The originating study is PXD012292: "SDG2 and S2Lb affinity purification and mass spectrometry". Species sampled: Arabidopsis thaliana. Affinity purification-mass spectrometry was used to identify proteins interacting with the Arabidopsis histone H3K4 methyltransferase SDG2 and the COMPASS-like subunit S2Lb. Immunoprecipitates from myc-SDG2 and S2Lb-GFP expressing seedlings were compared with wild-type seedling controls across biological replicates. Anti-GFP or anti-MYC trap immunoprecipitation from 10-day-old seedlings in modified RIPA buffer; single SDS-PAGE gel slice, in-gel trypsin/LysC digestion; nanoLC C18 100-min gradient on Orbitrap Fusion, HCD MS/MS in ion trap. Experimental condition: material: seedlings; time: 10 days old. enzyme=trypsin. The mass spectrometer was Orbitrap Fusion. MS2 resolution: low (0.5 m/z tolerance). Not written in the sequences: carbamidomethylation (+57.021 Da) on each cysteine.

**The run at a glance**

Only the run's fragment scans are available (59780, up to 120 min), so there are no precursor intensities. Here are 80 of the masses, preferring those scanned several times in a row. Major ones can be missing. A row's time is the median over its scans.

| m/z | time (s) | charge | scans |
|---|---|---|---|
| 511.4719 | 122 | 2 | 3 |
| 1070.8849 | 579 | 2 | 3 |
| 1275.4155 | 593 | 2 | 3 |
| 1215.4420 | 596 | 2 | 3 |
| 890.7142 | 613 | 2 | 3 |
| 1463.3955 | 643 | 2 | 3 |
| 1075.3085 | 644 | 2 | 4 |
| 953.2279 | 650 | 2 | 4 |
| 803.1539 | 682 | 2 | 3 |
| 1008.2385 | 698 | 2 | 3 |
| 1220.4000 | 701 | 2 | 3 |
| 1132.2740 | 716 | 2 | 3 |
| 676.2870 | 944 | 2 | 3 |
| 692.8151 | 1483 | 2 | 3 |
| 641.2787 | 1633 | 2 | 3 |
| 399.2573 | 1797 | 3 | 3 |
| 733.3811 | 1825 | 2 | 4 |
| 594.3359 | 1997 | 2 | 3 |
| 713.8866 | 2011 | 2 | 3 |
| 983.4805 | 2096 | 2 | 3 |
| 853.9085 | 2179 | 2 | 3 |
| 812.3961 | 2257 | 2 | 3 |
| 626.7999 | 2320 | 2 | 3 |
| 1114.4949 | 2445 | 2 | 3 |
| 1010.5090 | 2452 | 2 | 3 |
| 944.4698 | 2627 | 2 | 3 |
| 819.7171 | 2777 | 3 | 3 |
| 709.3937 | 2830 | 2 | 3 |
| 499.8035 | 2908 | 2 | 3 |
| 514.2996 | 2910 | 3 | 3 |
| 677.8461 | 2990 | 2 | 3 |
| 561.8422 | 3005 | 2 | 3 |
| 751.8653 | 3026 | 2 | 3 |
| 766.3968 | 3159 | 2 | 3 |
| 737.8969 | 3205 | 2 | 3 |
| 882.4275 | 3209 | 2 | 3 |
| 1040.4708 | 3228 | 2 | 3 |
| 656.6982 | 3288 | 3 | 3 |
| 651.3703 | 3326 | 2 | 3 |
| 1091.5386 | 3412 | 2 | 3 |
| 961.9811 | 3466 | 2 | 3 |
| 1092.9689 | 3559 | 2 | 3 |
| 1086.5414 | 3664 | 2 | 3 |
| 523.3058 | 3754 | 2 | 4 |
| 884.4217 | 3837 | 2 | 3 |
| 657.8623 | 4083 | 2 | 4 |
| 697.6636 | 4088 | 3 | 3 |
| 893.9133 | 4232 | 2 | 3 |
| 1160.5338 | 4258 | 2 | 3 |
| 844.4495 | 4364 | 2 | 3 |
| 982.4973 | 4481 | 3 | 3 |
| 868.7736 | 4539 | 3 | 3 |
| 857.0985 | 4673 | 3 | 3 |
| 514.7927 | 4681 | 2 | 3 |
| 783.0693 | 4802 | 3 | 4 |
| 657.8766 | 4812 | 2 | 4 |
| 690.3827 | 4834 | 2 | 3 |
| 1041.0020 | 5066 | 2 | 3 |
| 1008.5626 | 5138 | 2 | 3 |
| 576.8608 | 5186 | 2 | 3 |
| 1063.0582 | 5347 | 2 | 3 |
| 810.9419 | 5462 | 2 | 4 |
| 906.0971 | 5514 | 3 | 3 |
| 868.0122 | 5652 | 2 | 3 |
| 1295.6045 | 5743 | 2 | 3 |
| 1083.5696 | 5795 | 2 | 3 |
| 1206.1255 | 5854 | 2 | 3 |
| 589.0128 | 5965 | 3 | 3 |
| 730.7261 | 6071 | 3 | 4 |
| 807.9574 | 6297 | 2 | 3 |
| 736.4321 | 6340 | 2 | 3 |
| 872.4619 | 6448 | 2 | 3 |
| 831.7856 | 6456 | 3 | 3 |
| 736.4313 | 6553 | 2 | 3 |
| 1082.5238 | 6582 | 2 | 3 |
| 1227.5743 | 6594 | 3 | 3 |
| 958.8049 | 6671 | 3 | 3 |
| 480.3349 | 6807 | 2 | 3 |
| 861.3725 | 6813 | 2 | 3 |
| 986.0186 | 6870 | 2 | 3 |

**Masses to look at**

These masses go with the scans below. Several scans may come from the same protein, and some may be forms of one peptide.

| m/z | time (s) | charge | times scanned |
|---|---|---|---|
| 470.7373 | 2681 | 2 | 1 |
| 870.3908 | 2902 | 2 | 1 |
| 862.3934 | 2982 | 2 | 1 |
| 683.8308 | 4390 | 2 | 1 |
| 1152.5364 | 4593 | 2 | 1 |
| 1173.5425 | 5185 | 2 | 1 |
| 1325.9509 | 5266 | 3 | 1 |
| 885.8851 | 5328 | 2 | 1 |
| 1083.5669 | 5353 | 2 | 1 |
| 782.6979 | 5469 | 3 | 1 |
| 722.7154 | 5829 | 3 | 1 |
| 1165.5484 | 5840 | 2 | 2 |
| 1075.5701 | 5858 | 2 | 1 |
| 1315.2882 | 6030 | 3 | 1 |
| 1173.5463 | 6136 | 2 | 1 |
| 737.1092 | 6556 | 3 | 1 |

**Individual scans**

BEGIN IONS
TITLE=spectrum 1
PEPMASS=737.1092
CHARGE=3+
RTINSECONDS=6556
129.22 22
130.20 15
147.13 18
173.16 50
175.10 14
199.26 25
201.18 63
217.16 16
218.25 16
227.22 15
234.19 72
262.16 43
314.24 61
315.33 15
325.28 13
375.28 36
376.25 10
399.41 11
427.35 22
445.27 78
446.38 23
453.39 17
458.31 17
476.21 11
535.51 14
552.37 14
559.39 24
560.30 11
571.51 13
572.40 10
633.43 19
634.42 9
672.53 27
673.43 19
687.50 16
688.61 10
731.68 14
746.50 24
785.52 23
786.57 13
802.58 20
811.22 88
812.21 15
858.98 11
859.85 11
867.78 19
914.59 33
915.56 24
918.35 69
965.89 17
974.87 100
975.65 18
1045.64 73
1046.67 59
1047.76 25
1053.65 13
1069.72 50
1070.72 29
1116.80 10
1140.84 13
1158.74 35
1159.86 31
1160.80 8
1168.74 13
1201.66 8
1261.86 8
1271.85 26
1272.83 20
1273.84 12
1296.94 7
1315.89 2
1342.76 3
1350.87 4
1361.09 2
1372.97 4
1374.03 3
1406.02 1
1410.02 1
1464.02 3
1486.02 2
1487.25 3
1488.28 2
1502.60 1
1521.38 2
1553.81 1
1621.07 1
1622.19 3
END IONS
Ion assignments:
mz,ion
147.13,y1+
633.43,y6+
746.50,y7+
1069.72,y10+
535.51,y10++
1168.74,y11+
1296.94,y12+
1410.02,y13+
1621.07,y15+
811.22,y15++
867.78,y16++
918.35,y17++
974.87,y18++
262.16,b2+
375.28,b3+
476.21,b4+
1140.84,b10+
1350.87,b12+
1464.02,b13+
129.22,y1-H2O+
445.27,y4-H2O+
559.39,y5-NH3+
458.31,b4-H2O+
234.19,a2+
376.25,b3+ 13C
446.38,y4-H2O+ 13C
560.30,y5-NH3+ 13C
634.42,y6+ 13C
1070.72,y10+ 13C
Call: NFLTLPNIKVPLILGIW[Oxidation]GGK
Confidence: moderate, 70%
Competing matches: anything else (very low, 30%)

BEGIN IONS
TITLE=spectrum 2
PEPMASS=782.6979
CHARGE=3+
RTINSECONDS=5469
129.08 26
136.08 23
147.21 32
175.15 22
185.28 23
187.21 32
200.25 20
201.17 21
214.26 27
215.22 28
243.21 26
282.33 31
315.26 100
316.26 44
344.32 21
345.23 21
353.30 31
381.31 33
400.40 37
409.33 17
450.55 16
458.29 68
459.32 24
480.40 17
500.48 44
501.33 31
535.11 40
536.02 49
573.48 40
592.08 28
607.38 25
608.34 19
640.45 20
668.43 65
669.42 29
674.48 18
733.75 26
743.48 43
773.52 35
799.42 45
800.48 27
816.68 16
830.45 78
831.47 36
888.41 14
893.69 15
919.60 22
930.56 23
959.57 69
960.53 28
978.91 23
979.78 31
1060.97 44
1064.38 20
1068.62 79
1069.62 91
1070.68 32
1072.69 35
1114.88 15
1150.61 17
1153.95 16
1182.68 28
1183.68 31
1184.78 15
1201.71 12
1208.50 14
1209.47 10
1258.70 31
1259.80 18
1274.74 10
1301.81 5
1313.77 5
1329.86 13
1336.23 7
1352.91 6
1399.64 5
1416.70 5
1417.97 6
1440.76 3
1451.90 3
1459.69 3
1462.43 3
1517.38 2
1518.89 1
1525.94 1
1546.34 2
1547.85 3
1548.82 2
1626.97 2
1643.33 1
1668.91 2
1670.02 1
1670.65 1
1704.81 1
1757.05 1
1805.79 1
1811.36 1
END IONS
Ion assignments:
mz,ion
147.21,y1+
315.26,y3+
501.33,y5+
743.48,y8+
830.45,y9+
959.57,y10+
480.40,y10++
1072.69,y11+
1201.71,y12+
1258.70,y13+
1416.70,y15+
1547.85,y16+
344.32,b3+
458.29,b4+
668.43,b6+
799.42,b7+
400.40,b7++
930.56,b8+
573.48,b11++
1274.74,b12+
129.08,y1-H2O+
200.25,y2-H2O+
201.17,y2-NH3+
1399.64,y15-NH3+
640.45,a6+
459.32,b4+ 13C
800.48,b7+ 13C
831.47,y9+ 13C
960.53,y10+ 13C
1259.80,y13+ 13C
1548.82,y16+ 13C
Call: [Delta:H(2)C(2)]-M[Oxidation]GINPIMMSAGELESGNAGEPAK
Confidence: moderate, 75%
Competing matches: anything else (very low, 25%)

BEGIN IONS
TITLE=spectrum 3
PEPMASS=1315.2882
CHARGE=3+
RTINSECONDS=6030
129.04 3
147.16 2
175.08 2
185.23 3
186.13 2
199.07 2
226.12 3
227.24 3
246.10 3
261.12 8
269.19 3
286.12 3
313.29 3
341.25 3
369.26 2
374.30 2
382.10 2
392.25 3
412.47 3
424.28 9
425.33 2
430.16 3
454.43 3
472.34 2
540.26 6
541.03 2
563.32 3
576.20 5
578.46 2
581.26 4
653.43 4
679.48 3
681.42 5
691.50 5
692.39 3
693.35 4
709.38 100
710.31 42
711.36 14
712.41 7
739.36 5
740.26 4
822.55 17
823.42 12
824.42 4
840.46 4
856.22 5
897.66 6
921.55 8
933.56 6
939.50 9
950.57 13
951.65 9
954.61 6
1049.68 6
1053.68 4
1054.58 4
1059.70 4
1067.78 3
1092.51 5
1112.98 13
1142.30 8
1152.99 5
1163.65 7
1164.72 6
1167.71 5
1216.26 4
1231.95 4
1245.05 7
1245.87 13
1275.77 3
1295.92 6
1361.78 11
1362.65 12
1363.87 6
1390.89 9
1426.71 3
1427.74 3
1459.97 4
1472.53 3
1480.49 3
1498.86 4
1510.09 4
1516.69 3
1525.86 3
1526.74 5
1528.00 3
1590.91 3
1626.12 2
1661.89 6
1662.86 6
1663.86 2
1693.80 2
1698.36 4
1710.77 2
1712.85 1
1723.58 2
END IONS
Ion assignments:
mz,ion
147.16,y1+
261.12,y2+
424.28,y3+
709.38,y6+
822.55,y7+
950.57,y8+
1049.68,y9+
1163.65,y10+
1361.78,y12+
681.42,y12++
1590.91,y14+
1661.89,y15+
246.10,b3+
739.36,b7+
840.46,b8+
939.50,b9+
1053.68,b10+
1167.71,b11+
1426.71,b13+
1525.86,b14+
1710.77,b16+
1142.30,b21++
933.56,y8-NH3+
921.55,b9-H2O+
1693.80,b16-NH3+
425.33,y3+ 13C
710.31,y6+ 13C
951.65,y8+ 13C
1164.72,y10+ 13C
1427.74,b13+ 13C
1662.86,y15+ 13C
Call: MGGTTQYTVNNQMVNATLMNIADNPTNVQLPGMYNK
Confidence: very high, 99%

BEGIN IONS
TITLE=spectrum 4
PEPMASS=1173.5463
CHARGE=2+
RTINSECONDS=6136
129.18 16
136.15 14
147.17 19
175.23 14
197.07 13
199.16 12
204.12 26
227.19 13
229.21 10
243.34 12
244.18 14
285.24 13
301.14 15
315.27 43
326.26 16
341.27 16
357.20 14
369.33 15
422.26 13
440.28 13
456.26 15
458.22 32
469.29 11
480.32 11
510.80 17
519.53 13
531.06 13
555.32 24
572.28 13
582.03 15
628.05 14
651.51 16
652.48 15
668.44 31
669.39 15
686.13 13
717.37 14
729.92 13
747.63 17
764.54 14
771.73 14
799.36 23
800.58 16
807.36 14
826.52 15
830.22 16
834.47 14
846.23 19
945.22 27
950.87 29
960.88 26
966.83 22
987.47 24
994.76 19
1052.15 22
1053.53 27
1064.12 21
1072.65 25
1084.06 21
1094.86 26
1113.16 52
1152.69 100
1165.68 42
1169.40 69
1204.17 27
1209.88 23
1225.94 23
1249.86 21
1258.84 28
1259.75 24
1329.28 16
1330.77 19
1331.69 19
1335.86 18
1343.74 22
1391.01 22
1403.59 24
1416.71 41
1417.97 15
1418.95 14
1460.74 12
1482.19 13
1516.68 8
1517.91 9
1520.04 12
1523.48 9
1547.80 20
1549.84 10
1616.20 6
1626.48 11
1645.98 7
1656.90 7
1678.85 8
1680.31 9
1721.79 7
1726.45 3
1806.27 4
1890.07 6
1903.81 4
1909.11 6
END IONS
Ion assignments:
mz,ion
147.17,y1+
315.27,y3+
572.28,y6+
1072.65,y11+
1416.71,y15+
1547.80,y16+
1678.85,y17+
945.22,y19++
458.22,b4+
555.32,b5+
668.44,b6+
799.36,b7+
1516.68,b14+
129.18,y1-H2O+
326.26,b3-H2O+
440.28,b4-H2O+
Call: [Delta:H(2)C(2)]-M[Oxidation]GINPIMMSAGELESGNAGEPAK
Confidence: moderate, 70%
Competing matches: anything else (very low, 30%)

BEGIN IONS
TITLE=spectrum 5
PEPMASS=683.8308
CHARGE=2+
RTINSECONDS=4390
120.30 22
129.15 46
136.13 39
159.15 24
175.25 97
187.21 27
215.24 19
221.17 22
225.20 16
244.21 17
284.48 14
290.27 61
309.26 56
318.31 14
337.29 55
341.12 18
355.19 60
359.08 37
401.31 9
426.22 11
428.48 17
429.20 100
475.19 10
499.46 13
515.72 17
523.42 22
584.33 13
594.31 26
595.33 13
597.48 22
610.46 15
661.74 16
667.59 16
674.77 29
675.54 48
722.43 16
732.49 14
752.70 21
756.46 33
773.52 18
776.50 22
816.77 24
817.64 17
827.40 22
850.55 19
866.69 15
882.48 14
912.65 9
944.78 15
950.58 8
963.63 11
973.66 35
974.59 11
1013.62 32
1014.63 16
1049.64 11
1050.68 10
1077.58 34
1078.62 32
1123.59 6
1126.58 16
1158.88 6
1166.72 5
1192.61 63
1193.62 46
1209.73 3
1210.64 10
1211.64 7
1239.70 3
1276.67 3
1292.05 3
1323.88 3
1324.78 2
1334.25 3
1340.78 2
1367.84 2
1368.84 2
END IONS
Ion assignments:
mz,ion
175.25,y1+
290.27,y2+
773.52,y6+
515.72,y8++
1193.62,y9+
597.48,y9++
337.29,b2+
523.42,b3+
594.31,b4+
1077.58,b8+
1192.61,b9+
401.31,y3-H2O+
756.46,y6-NH3+
309.26,a2+
674.77,parent-H2O++
136.13,Imm-Y
159.15,Imm-W
595.33,b4+ 13C
Call: [Delta:H(2)C(2)]-FYWAPTREDR
Confidence: high, 85%
Competing matches: anything else (very low, 15%)

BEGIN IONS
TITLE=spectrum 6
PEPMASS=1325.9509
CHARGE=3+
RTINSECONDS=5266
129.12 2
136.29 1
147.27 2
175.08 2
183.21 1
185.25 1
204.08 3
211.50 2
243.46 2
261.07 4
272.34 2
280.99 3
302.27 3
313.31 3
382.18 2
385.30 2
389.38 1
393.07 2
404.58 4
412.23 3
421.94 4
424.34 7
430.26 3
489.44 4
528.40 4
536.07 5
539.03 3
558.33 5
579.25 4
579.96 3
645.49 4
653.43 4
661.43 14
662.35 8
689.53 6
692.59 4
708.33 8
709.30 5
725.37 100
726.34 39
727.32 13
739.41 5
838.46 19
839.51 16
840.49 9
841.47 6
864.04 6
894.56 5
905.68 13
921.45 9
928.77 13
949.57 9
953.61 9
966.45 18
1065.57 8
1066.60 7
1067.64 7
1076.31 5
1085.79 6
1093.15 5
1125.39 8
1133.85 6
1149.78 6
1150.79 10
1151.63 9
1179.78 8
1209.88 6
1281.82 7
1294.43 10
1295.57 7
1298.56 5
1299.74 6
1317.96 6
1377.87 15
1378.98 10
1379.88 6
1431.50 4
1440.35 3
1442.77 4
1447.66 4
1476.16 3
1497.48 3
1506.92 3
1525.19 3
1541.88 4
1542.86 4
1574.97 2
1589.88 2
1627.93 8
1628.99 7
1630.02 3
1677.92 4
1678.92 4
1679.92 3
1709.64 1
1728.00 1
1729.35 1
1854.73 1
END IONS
Relative to scan 3, the neutral mass is about 31.99 Da heavier. Shared peaks include that scan's b7+, y1+ and y3+.
Ion assignments:
mz,ion
147.27,y1+
424.34,y3+
725.37,y6+
838.46,y7+
966.45,y8+
1065.57,y9+
1179.78,y10+
1377.87,y12+
689.53,y12++
1677.92,y15+
739.41,b7+
1442.77,b13+
1541.88,b14+
129.12,y1-H2O+
708.33,y6-NH3+
949.57,y8-NH3+
1589.88,y14-NH3+
430.26,b5-H2O+
558.33,b6-H2O+
921.45,b9-H2O+
1627.93,a15+
136.29,Imm-Y
726.34,y6+ 13C
1378.98,y12+ 13C
1542.86,b14+ 13C
1678.92,y15+ 13C
Call: MGGTTQYTVNNQM[Oxidation]VNATLMNIADNPTNVQLPGM[Oxidation]YNK
Confidence: high, 85%
Competing matches: MGGTTQYTVNNQMVNATLM[Oxidation]NIADNPTNVQLPGM[Oxidation]YNK (very low, 5%)
The site of the modification is ambiguous.

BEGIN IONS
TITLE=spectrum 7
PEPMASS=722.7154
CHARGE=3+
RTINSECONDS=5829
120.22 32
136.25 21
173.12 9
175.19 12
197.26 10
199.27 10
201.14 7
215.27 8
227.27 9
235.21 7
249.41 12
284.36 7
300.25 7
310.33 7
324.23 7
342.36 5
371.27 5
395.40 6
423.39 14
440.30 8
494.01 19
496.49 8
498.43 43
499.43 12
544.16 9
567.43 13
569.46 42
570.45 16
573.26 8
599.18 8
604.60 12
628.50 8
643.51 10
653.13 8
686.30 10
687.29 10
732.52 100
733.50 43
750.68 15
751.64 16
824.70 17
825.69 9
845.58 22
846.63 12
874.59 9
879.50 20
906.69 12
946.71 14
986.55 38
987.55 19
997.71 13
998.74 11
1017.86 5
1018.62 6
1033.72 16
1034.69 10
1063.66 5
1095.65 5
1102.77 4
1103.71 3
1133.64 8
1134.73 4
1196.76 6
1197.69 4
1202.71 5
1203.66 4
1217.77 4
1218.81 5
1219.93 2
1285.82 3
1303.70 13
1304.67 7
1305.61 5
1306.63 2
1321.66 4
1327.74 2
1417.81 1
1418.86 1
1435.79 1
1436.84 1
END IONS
Ion assignments: -
Call: no confident match

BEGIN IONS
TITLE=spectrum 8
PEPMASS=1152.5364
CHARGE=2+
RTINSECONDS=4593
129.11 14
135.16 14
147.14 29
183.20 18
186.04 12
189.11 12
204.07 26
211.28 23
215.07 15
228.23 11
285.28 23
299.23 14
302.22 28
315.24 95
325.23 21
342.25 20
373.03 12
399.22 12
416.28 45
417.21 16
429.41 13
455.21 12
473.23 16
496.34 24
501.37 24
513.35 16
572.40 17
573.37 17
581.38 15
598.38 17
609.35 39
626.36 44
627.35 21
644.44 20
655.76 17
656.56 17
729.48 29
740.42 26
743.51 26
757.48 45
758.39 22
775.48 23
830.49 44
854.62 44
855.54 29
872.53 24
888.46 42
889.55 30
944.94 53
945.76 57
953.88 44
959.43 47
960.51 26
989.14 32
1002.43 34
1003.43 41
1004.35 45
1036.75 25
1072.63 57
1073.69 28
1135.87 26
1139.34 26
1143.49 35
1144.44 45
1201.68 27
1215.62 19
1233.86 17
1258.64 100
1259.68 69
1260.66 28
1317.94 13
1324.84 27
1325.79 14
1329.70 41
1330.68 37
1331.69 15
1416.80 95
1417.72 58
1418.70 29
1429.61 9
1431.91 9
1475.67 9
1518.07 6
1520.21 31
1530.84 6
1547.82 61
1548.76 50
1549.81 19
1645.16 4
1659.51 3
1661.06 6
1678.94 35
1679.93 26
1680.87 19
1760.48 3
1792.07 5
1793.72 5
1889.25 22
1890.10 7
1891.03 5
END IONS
Ion assignments:
mz,ion
147.14,y1+
315.24,y3+
501.37,y5+
572.40,y6+
743.51,y8+
830.49,y9+
959.43,y10+
1072.63,y11+
1201.68,y12+
1258.64,y13+
1329.70,y14+
1416.80,y15+
1547.82,y16+
1678.94,y17+
1792.07,y18+
944.94,y19++
1002.43,y20++
189.11,b2+
302.22,b3+
416.28,b4+
513.35,b5+
626.36,b6+
757.48,b7+
888.46,b8+
129.11,y1-H2O+
656.56,y14-H2O++
1530.84,y16-NH3+
399.22,b4-NH3+
496.34,b5-NH3+
609.35,b6-NH3+
740.42,b7-NH3+
1215.62,b12-NH3+
598.38,a6+
729.48,a7+
1143.49,parent-H2O++
1144.44,parent-NH3++
417.21,b4+ 13C
627.35,b6+ 13C
758.39,b7+ 13C
889.55,b8+ 13C
960.51,y10+ 13C
1073.69,y11+ 13C
1259.68,y13+ 13C
1330.68,y14+ 13C
1417.72,y15+ 13C
1548.76,y16+ 13C
1679.93,y17+ 13C
Call: MGINPIMMSAGELESGNAGEPAK
Confidence: very high, 99%

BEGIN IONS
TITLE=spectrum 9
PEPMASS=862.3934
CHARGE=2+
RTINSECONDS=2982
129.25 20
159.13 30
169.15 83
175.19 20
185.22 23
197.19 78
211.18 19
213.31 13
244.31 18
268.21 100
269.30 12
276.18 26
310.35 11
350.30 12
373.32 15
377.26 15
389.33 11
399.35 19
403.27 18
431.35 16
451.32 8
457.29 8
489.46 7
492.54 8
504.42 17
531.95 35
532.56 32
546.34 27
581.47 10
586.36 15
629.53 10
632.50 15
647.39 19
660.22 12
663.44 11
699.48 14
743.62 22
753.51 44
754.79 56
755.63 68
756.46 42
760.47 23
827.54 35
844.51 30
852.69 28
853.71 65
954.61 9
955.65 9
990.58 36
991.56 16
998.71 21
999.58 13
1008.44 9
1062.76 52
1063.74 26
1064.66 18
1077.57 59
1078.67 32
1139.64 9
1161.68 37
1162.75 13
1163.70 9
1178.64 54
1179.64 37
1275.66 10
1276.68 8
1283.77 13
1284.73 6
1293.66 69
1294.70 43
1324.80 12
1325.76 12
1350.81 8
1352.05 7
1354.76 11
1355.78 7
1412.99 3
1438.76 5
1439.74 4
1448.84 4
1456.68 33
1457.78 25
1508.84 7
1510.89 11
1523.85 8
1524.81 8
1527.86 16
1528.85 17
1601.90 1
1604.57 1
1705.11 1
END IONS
Ion assignments:
mz,ion
175.19,y1+
276.18,y2+
389.33,y3+
504.42,y4+
632.50,y5+
760.47,y6+
990.58,y8+
1077.57,y9+
1178.64,y10+
1293.66,y11+
1456.68,y12+
1527.86,y13+
197.19,b2+
268.21,b3+
431.35,b4+
546.34,b5+
647.39,b6+
1448.84,b13+
1275.66,y11-H2O+
1438.76,y12-H2O+
169.15,a2+
403.27,a4+
853.71,parent-H2O++
991.56,y8+ 13C
1078.67,y9+ 13C
1179.64,y10+ 13C
1294.70,y11+ 13C
1457.78,y12+ 13C
1528.85,y13+ 13C
Call: [Delta:H(2)C(2)]-GLAYDTSDDQQDITR
Confidence: high, 90%

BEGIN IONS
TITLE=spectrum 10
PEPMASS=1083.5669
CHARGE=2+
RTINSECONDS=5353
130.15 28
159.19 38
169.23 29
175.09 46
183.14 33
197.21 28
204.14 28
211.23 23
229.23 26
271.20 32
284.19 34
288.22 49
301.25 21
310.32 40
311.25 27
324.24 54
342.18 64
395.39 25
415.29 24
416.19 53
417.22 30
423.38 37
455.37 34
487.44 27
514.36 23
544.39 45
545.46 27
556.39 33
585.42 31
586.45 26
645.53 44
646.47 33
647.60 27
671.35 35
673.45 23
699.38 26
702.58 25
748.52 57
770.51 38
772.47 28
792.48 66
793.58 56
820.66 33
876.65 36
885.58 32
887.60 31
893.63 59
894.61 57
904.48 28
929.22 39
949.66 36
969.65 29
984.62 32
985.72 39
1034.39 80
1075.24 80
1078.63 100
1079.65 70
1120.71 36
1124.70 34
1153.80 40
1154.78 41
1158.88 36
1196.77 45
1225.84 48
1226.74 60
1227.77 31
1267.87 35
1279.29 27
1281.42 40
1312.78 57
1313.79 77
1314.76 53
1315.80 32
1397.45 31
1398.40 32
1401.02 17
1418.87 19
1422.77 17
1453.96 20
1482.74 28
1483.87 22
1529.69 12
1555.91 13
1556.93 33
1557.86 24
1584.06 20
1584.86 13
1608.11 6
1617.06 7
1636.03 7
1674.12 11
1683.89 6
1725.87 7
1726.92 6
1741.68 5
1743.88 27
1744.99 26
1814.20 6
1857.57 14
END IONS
Ion assignments:
mz,ion
175.09,y1+
288.22,y2+
514.36,y4+
585.42,y5+
748.52,y6+
1196.77,y10+
1482.74,y13+
1584.06,y14+
792.48,y14++
1743.88,y15+
929.22,y16++
985.72,y17++
1034.39,y18++
197.21,b2+
310.32,b3+
423.38,b4+
1418.87,b13+
1725.87,y15-H2O+
1636.03,b15-NH3+
169.23,a2+
395.39,a4+
1483.87,y13+ 13C
1584.86,y14+ 13C
1744.99,y15+ 13C
Call: VPIICTGNDFSTLYAP[Oxidation]LIR
Confidence: moderate, 70%
Competing matches: anything else (very low, 30%)

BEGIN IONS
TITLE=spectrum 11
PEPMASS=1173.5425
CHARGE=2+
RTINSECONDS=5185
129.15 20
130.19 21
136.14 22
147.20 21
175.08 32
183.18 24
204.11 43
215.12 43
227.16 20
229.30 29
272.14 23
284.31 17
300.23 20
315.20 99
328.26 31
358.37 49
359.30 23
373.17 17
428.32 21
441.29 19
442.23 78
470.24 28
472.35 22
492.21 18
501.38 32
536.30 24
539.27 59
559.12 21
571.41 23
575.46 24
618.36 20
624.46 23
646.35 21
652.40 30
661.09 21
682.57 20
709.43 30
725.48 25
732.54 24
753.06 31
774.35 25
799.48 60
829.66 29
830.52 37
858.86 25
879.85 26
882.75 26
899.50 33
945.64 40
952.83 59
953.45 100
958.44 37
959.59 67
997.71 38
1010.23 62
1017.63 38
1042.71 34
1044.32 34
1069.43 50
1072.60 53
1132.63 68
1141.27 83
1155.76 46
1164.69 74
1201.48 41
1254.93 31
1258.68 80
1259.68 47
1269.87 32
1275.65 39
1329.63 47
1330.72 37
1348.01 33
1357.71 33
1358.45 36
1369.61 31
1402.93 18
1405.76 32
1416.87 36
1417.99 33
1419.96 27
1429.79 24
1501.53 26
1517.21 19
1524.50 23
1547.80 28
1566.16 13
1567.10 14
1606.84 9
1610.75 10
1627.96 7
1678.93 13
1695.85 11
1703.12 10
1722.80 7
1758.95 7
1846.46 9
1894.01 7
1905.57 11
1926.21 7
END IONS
Relative to scan 8, this peptide measures about 42.01 Da heavier. Shared peaks include scan 8's y9+, y10+, y11+, y12+, y13+, y14+, y15+ and y16+. Moved by the same mass: that scan's b7+ to 799.48.
Ion assignments:
mz,ion
147.20,y1+
315.20,y3+
501.38,y5+
830.52,y9+
959.59,y10+
1072.60,y11+
1201.48,y12+
1258.68,y13+
1329.63,y14+
1416.87,y15+
1547.80,y16+
774.35,y16++
1010.23,y20++
215.12,b2+
328.26,b3+
442.23,b4+
539.27,b5+
652.40,b6+
799.48,b7+
1017.63,b9+
129.15,y1-H2O+
725.48,y8-H2O+
300.23,a3+
624.46,a6+
130.19,a1+ or y1-NH3+
1164.69,parent-H2O++
1259.68,y13+ 13C
1330.72,y14+ 13C
1417.99,y15+ 13C
Call: [Delta:H(2)C(2)]-MGINPIM[Oxidation]MSAGELESGNAGEPAK
Confidence: high, 85%
Competing matches: anything else (very low, 15%)

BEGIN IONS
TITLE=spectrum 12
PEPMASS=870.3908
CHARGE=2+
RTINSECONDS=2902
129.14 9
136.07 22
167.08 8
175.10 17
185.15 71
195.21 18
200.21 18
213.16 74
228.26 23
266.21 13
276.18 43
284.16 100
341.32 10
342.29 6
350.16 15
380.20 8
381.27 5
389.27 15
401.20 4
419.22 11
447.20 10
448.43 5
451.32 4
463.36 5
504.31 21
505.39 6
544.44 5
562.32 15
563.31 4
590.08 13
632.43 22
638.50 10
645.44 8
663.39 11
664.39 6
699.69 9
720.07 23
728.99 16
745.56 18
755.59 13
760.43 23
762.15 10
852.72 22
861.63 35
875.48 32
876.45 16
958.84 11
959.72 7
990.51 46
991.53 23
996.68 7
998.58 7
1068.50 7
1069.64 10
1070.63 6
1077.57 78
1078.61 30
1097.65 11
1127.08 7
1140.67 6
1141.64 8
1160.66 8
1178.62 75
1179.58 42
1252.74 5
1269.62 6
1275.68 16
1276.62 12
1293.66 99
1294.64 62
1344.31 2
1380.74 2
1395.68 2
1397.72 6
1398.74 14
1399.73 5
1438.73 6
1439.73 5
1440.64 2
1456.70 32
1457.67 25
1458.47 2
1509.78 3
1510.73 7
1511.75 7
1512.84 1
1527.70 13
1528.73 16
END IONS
Relative to scan 9, the neutral mass is about 15.99 Da heavier. Shared peaks include scan 9's y5+, y6+, y8+, y9+, y10+, y11+, y12+ and y13+. Shifted by that mass: scan 9's b2+ to 213.16, b3+ to 284.16, b4+ to 447.20, b5+ to 562.32, b6+ to 663.39.
Ion assignments:
mz,ion
175.10,y1+
276.18,y2+
389.27,y3+
504.31,y4+
632.43,y5+
760.43,y6+
875.48,y7+
990.51,y8+
1077.57,y9+
1178.62,y10+
590.08,y10++
1293.66,y11+
1456.70,y12+
728.99,y12++
1527.70,y13+
213.16,b2+
284.16,b3+
447.20,b4+
562.32,b5+
663.39,b6+
1160.66,y10-H2O+
1275.68,y11-H2O+
638.50,y11-H2O++
1438.73,y12-H2O+
720.07,y12-H2O++
1509.78,y13-H2O+
1510.73,y13-NH3+
755.59,y13-H2O++
195.21,b2-H2O+
266.21,b3-H2O+
544.44,b5-H2O+
645.44,b6-H2O+
185.15,a2+
419.22,a4+
861.63,parent-H2O++
136.07,Imm-Y
505.39,y4+ 13C
563.31,b5+ 13C
664.39,b6+ 13C
876.45,y7+ 13C
991.53,y8+ 13C
1078.61,y9+ 13C
1179.58,y10+ 13C
1294.64,y11+ 13C
1457.67,y12+ 13C
1511.75,y13-NH3+ 13C
Call: [Acetyl]-GLAYDTSDDQQDITR
Confidence: moderate, 80%
Competing matches: anything else (very low, 20%)

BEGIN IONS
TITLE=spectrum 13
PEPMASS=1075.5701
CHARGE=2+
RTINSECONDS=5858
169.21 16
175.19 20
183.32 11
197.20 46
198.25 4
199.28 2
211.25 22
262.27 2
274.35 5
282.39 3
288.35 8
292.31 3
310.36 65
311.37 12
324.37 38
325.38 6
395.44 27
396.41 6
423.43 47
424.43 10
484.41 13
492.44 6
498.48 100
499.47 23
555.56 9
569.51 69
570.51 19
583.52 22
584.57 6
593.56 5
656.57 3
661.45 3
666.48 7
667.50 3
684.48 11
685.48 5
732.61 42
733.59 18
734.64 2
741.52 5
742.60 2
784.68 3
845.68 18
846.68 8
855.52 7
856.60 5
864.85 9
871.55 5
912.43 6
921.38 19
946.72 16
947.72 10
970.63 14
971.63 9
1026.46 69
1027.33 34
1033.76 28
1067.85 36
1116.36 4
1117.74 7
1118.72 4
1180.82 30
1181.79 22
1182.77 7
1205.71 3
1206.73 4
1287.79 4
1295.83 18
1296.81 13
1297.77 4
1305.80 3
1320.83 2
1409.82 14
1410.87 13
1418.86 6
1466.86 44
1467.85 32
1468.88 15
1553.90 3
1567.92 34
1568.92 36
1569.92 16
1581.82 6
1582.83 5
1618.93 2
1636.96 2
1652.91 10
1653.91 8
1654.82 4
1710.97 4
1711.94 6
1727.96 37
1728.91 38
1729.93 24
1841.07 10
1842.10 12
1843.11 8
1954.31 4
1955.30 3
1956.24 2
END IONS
Ion assignments:
mz,ion
175.19,y1+
288.35,y2+
498.48,y4+
569.51,y5+
732.61,y6+
845.68,y7+
946.72,y8+
1033.76,y9+
1180.82,y10+
1295.83,y11+
1409.82,y12+
1466.86,y13+
1567.92,y14+
784.68,y14++
1727.96,y15+
864.85,y15++
1841.07,y16+
921.38,y16++
1026.46,y18++
197.20,b2+
310.36,b3+
423.43,b4+
583.52,b5+
684.48,b6+
741.52,b7+
855.52,b8+
970.63,b9+
1117.74,b10+
1305.80,b12+
1418.86,b13+
1581.82,b14+
1652.91,b15+
1710.97,y15-NH3+
292.31,b3-H2O+
666.48,b6-H2O+
1287.79,b12-H2O+
169.21,a2+
282.39,a3+
395.44,a4+
555.56,a5+
656.57,a6+
1553.90,a14+
424.43,b4+ 13C
499.47,y4+ 13C
570.51,y5+ 13C
584.57,b5+ 13C
685.48,b6+ 13C
733.59,y6+ 13C
742.60,b7+ 13C
846.68,y7+ 13C
856.60,b8+ 13C
947.72,y8+ 13C
971.63,b9+ 13C
1118.72,b10+ 13C
1181.79,y10+ 13C
1296.81,y11+ 13C
1410.87,y12+ 13C
1467.85,y13+ 13C
1568.92,y14+ 13C
1582.83,b14+ 13C
1653.91,b15+ 13C
1728.91,y15+ 13C
1842.10,y16+ 13C
Call: VPIICTGNDFSTLYAPLIR
Confidence: very high, 99%

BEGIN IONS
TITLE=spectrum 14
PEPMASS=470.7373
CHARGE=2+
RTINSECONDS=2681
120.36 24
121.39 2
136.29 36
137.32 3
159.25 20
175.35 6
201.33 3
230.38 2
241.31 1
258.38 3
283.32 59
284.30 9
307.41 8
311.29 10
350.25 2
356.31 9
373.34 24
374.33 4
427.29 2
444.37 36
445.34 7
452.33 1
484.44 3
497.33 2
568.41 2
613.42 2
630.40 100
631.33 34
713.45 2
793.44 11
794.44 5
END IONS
Ion assignments:
mz,ion
175.35,y1+
373.34,y3+
444.37,y4+
630.40,y5+
793.44,y6+
311.29,b2+
497.33,b3+
568.41,b4+
258.38,y2-H2O+
356.31,y3-NH3+
427.29,y4-NH3+
613.42,y5-NH3+
283.32,a2+
136.29,Imm-Y
159.25,Imm-W
374.33,y3+ 13C
445.34,y4+ 13C
631.33,y5+ 13C
794.44,y6+ 13C
Call: FYWAPTR
Confidence: very high, 99%

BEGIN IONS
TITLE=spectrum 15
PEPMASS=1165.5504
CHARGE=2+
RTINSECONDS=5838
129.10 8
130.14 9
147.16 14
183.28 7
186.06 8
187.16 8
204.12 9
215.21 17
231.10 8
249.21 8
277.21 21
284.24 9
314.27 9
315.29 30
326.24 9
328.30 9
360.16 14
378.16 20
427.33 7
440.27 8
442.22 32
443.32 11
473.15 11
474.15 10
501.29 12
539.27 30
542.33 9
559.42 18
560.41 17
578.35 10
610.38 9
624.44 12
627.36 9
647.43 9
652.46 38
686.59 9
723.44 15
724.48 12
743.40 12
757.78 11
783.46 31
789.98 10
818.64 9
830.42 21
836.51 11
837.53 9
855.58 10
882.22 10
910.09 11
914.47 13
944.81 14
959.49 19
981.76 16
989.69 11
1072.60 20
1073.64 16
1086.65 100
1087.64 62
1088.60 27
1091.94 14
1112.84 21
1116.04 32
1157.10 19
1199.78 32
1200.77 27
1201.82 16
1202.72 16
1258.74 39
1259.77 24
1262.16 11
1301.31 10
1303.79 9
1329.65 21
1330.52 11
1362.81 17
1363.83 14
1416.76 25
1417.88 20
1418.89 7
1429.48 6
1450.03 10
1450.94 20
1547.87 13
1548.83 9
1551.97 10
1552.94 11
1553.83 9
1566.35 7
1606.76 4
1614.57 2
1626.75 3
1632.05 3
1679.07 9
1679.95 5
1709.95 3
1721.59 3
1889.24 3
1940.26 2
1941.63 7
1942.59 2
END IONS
Compared with scan 11, this peptide measures about 15.98 Da lighter. The peaks in common include scan 11's y3+, y5+, y9+, y10+, y13+, y14+, y15+ and y16+. Shifted by that mass: scan 11's b7+ to 783.46.
Ion assignments:
mz,ion
147.16,y1+
315.29,y3+
501.29,y5+
743.40,y8+
830.42,y9+
959.49,y10+
1258.74,y13+
1329.65,y14+
1416.76,y15+
1547.87,y16+
215.21,b2+
328.30,b3+
442.22,b4+
539.27,b5+
652.46,b6+
783.46,b7+
914.47,b8+
129.10,y1-H2O+
427.33,y4-NH3+
1626.75,b16-H2O+
624.44,a6+
130.14,a1+ or y1-NH3+
1072.60,b10+ or y11+
443.32,b4+ 13C
1259.77,y13+ 13C
1330.52,y14+ 13C
1417.88,y15+ 13C
1548.83,y16+ 13C
Call: [Delta:H(2)C(2)]-MGINPIMMSAGELESGNAGEPAK
Confidence: high, 90%

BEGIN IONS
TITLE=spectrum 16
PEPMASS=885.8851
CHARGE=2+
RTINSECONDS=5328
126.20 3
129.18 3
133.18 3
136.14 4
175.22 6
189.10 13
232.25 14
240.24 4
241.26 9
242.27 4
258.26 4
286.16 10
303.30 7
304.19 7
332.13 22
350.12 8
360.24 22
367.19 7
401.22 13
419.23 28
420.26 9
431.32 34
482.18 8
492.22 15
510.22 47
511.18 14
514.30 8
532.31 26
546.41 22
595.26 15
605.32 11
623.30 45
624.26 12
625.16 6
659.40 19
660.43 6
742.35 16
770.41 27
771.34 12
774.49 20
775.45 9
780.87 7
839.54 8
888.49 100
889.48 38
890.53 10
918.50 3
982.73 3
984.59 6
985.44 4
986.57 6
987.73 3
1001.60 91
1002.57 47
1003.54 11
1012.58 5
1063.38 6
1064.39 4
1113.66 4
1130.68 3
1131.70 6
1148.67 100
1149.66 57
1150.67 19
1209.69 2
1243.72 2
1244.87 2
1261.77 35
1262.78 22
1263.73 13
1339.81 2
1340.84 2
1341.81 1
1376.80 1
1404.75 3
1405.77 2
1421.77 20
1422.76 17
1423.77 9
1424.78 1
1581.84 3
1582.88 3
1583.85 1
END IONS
Ion assignments:
mz,ion
175.22,y1+
232.25,y2+
303.30,y3+
360.24,y4+
431.32,y5+
546.41,y6+
659.40,y7+
774.49,y8+
888.49,y9+
1001.60,y10+
1148.67,y11+
1261.77,y12+
1421.77,y13+
1581.84,y14+
350.12,b2+
510.22,b3+
623.30,b4+
770.41,b5+
286.16,y3-NH3+
984.59,y10-NH3+
1130.68,y11-H2O+
1131.70,y11-NH3+
1243.72,y12-H2O+
1244.87,y12-NH3+
1404.75,y13-NH3+
332.13,b2-H2O+
492.22,b3-H2O+
605.32,b4-H2O+
482.18,a3+
595.26,a4+
742.35,a5+
511.18,b3+ 13C
624.26,b4+ 13C
660.43,y7+ 13C
771.34,b5+ 13C
775.45,y8+ 13C
889.48,y9+ 13C
985.44,y10-NH3+ 13C
1002.57,y10+ 13C
1149.66,y11+ 13C
1262.78,y12+ 13C
1405.77,y13-NH3+ 13C
1422.76,y13+ 13C
1582.88,y14+ 13C
Call: [Acetyl]-M[Oxidation]CCLFINDLDAGAGR
Confidence: high, 90%

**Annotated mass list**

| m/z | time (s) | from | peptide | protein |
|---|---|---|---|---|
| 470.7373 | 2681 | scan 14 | FYWAPTR | RCA |
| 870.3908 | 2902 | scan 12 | [Acetyl]-GLAYDTSDDQQDITR (uncertain) | RCA, if the peptide is right |
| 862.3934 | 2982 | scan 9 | [Delta:H(2)C(2)]-GLAYDTSDDQQDITR | RCA |
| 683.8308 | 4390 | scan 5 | [Delta:H(2)C(2)]-FYWAPTREDR | RCA |
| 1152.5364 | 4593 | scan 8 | MGINPIMMSAGELESGNAGEPAK | RCA |
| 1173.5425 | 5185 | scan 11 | [Delta:H(2)C(2)]-MGINPIM[Oxidation]MSAGELESGNAGEPAK | RCA |
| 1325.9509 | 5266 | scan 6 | MGGTTQYTVNNQM[Oxidation]VNATLMNIADNPTNVQLPGM[Oxidation]YNK (site uncertain) | RCA |
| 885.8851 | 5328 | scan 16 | [Acetyl]-M[Oxidation]CCLFINDLDAGAGR | RCA |
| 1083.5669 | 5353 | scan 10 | VPIICTGNDFSTLYAP[Oxidation]LIR (uncertain) | RCA, if the peptide is right |
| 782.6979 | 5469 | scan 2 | [Delta:H(2)C(2)]-M[Oxidation]GINPIMMSAGELESGNAGEPAK (uncertain) | RCA, if the peptide is right |
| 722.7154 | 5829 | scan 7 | no label | - |
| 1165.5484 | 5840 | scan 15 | [Delta:H(2)C(2)]-MGINPIMMSAGELESGNAGEPAK | RCA |
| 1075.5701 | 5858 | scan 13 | VPIICTGNDFSTLYAPLIR | RCA |
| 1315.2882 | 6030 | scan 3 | MGGTTQYTVNNQMVNATLMNIADNPTNVQLPGMYNK | RCA |
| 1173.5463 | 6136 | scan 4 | [Delta:H(2)C(2)]-M[Oxidation]GINPIMMSAGELESGNAGEPAK (uncertain) | RCA, if the peptide is right |
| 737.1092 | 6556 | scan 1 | NFLTLPNIKVPLILGIW[Oxidation]GGK (uncertain) | RCA, if the peptide is right |

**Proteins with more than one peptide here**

- Scans 3, 5, 6, 8, 9, 11, 13, 14, 15 and 16: 7 peptides of Ribulose bisphosphate carboxylase/oxygenase activase, chloroplastic (RCA, P10896). These scans cover residues 73-87, 182-204, 222-272, 278-296 and 303-312 of its 474 residues. Scans 1, 2, 4, 10 and 12 may belong here too.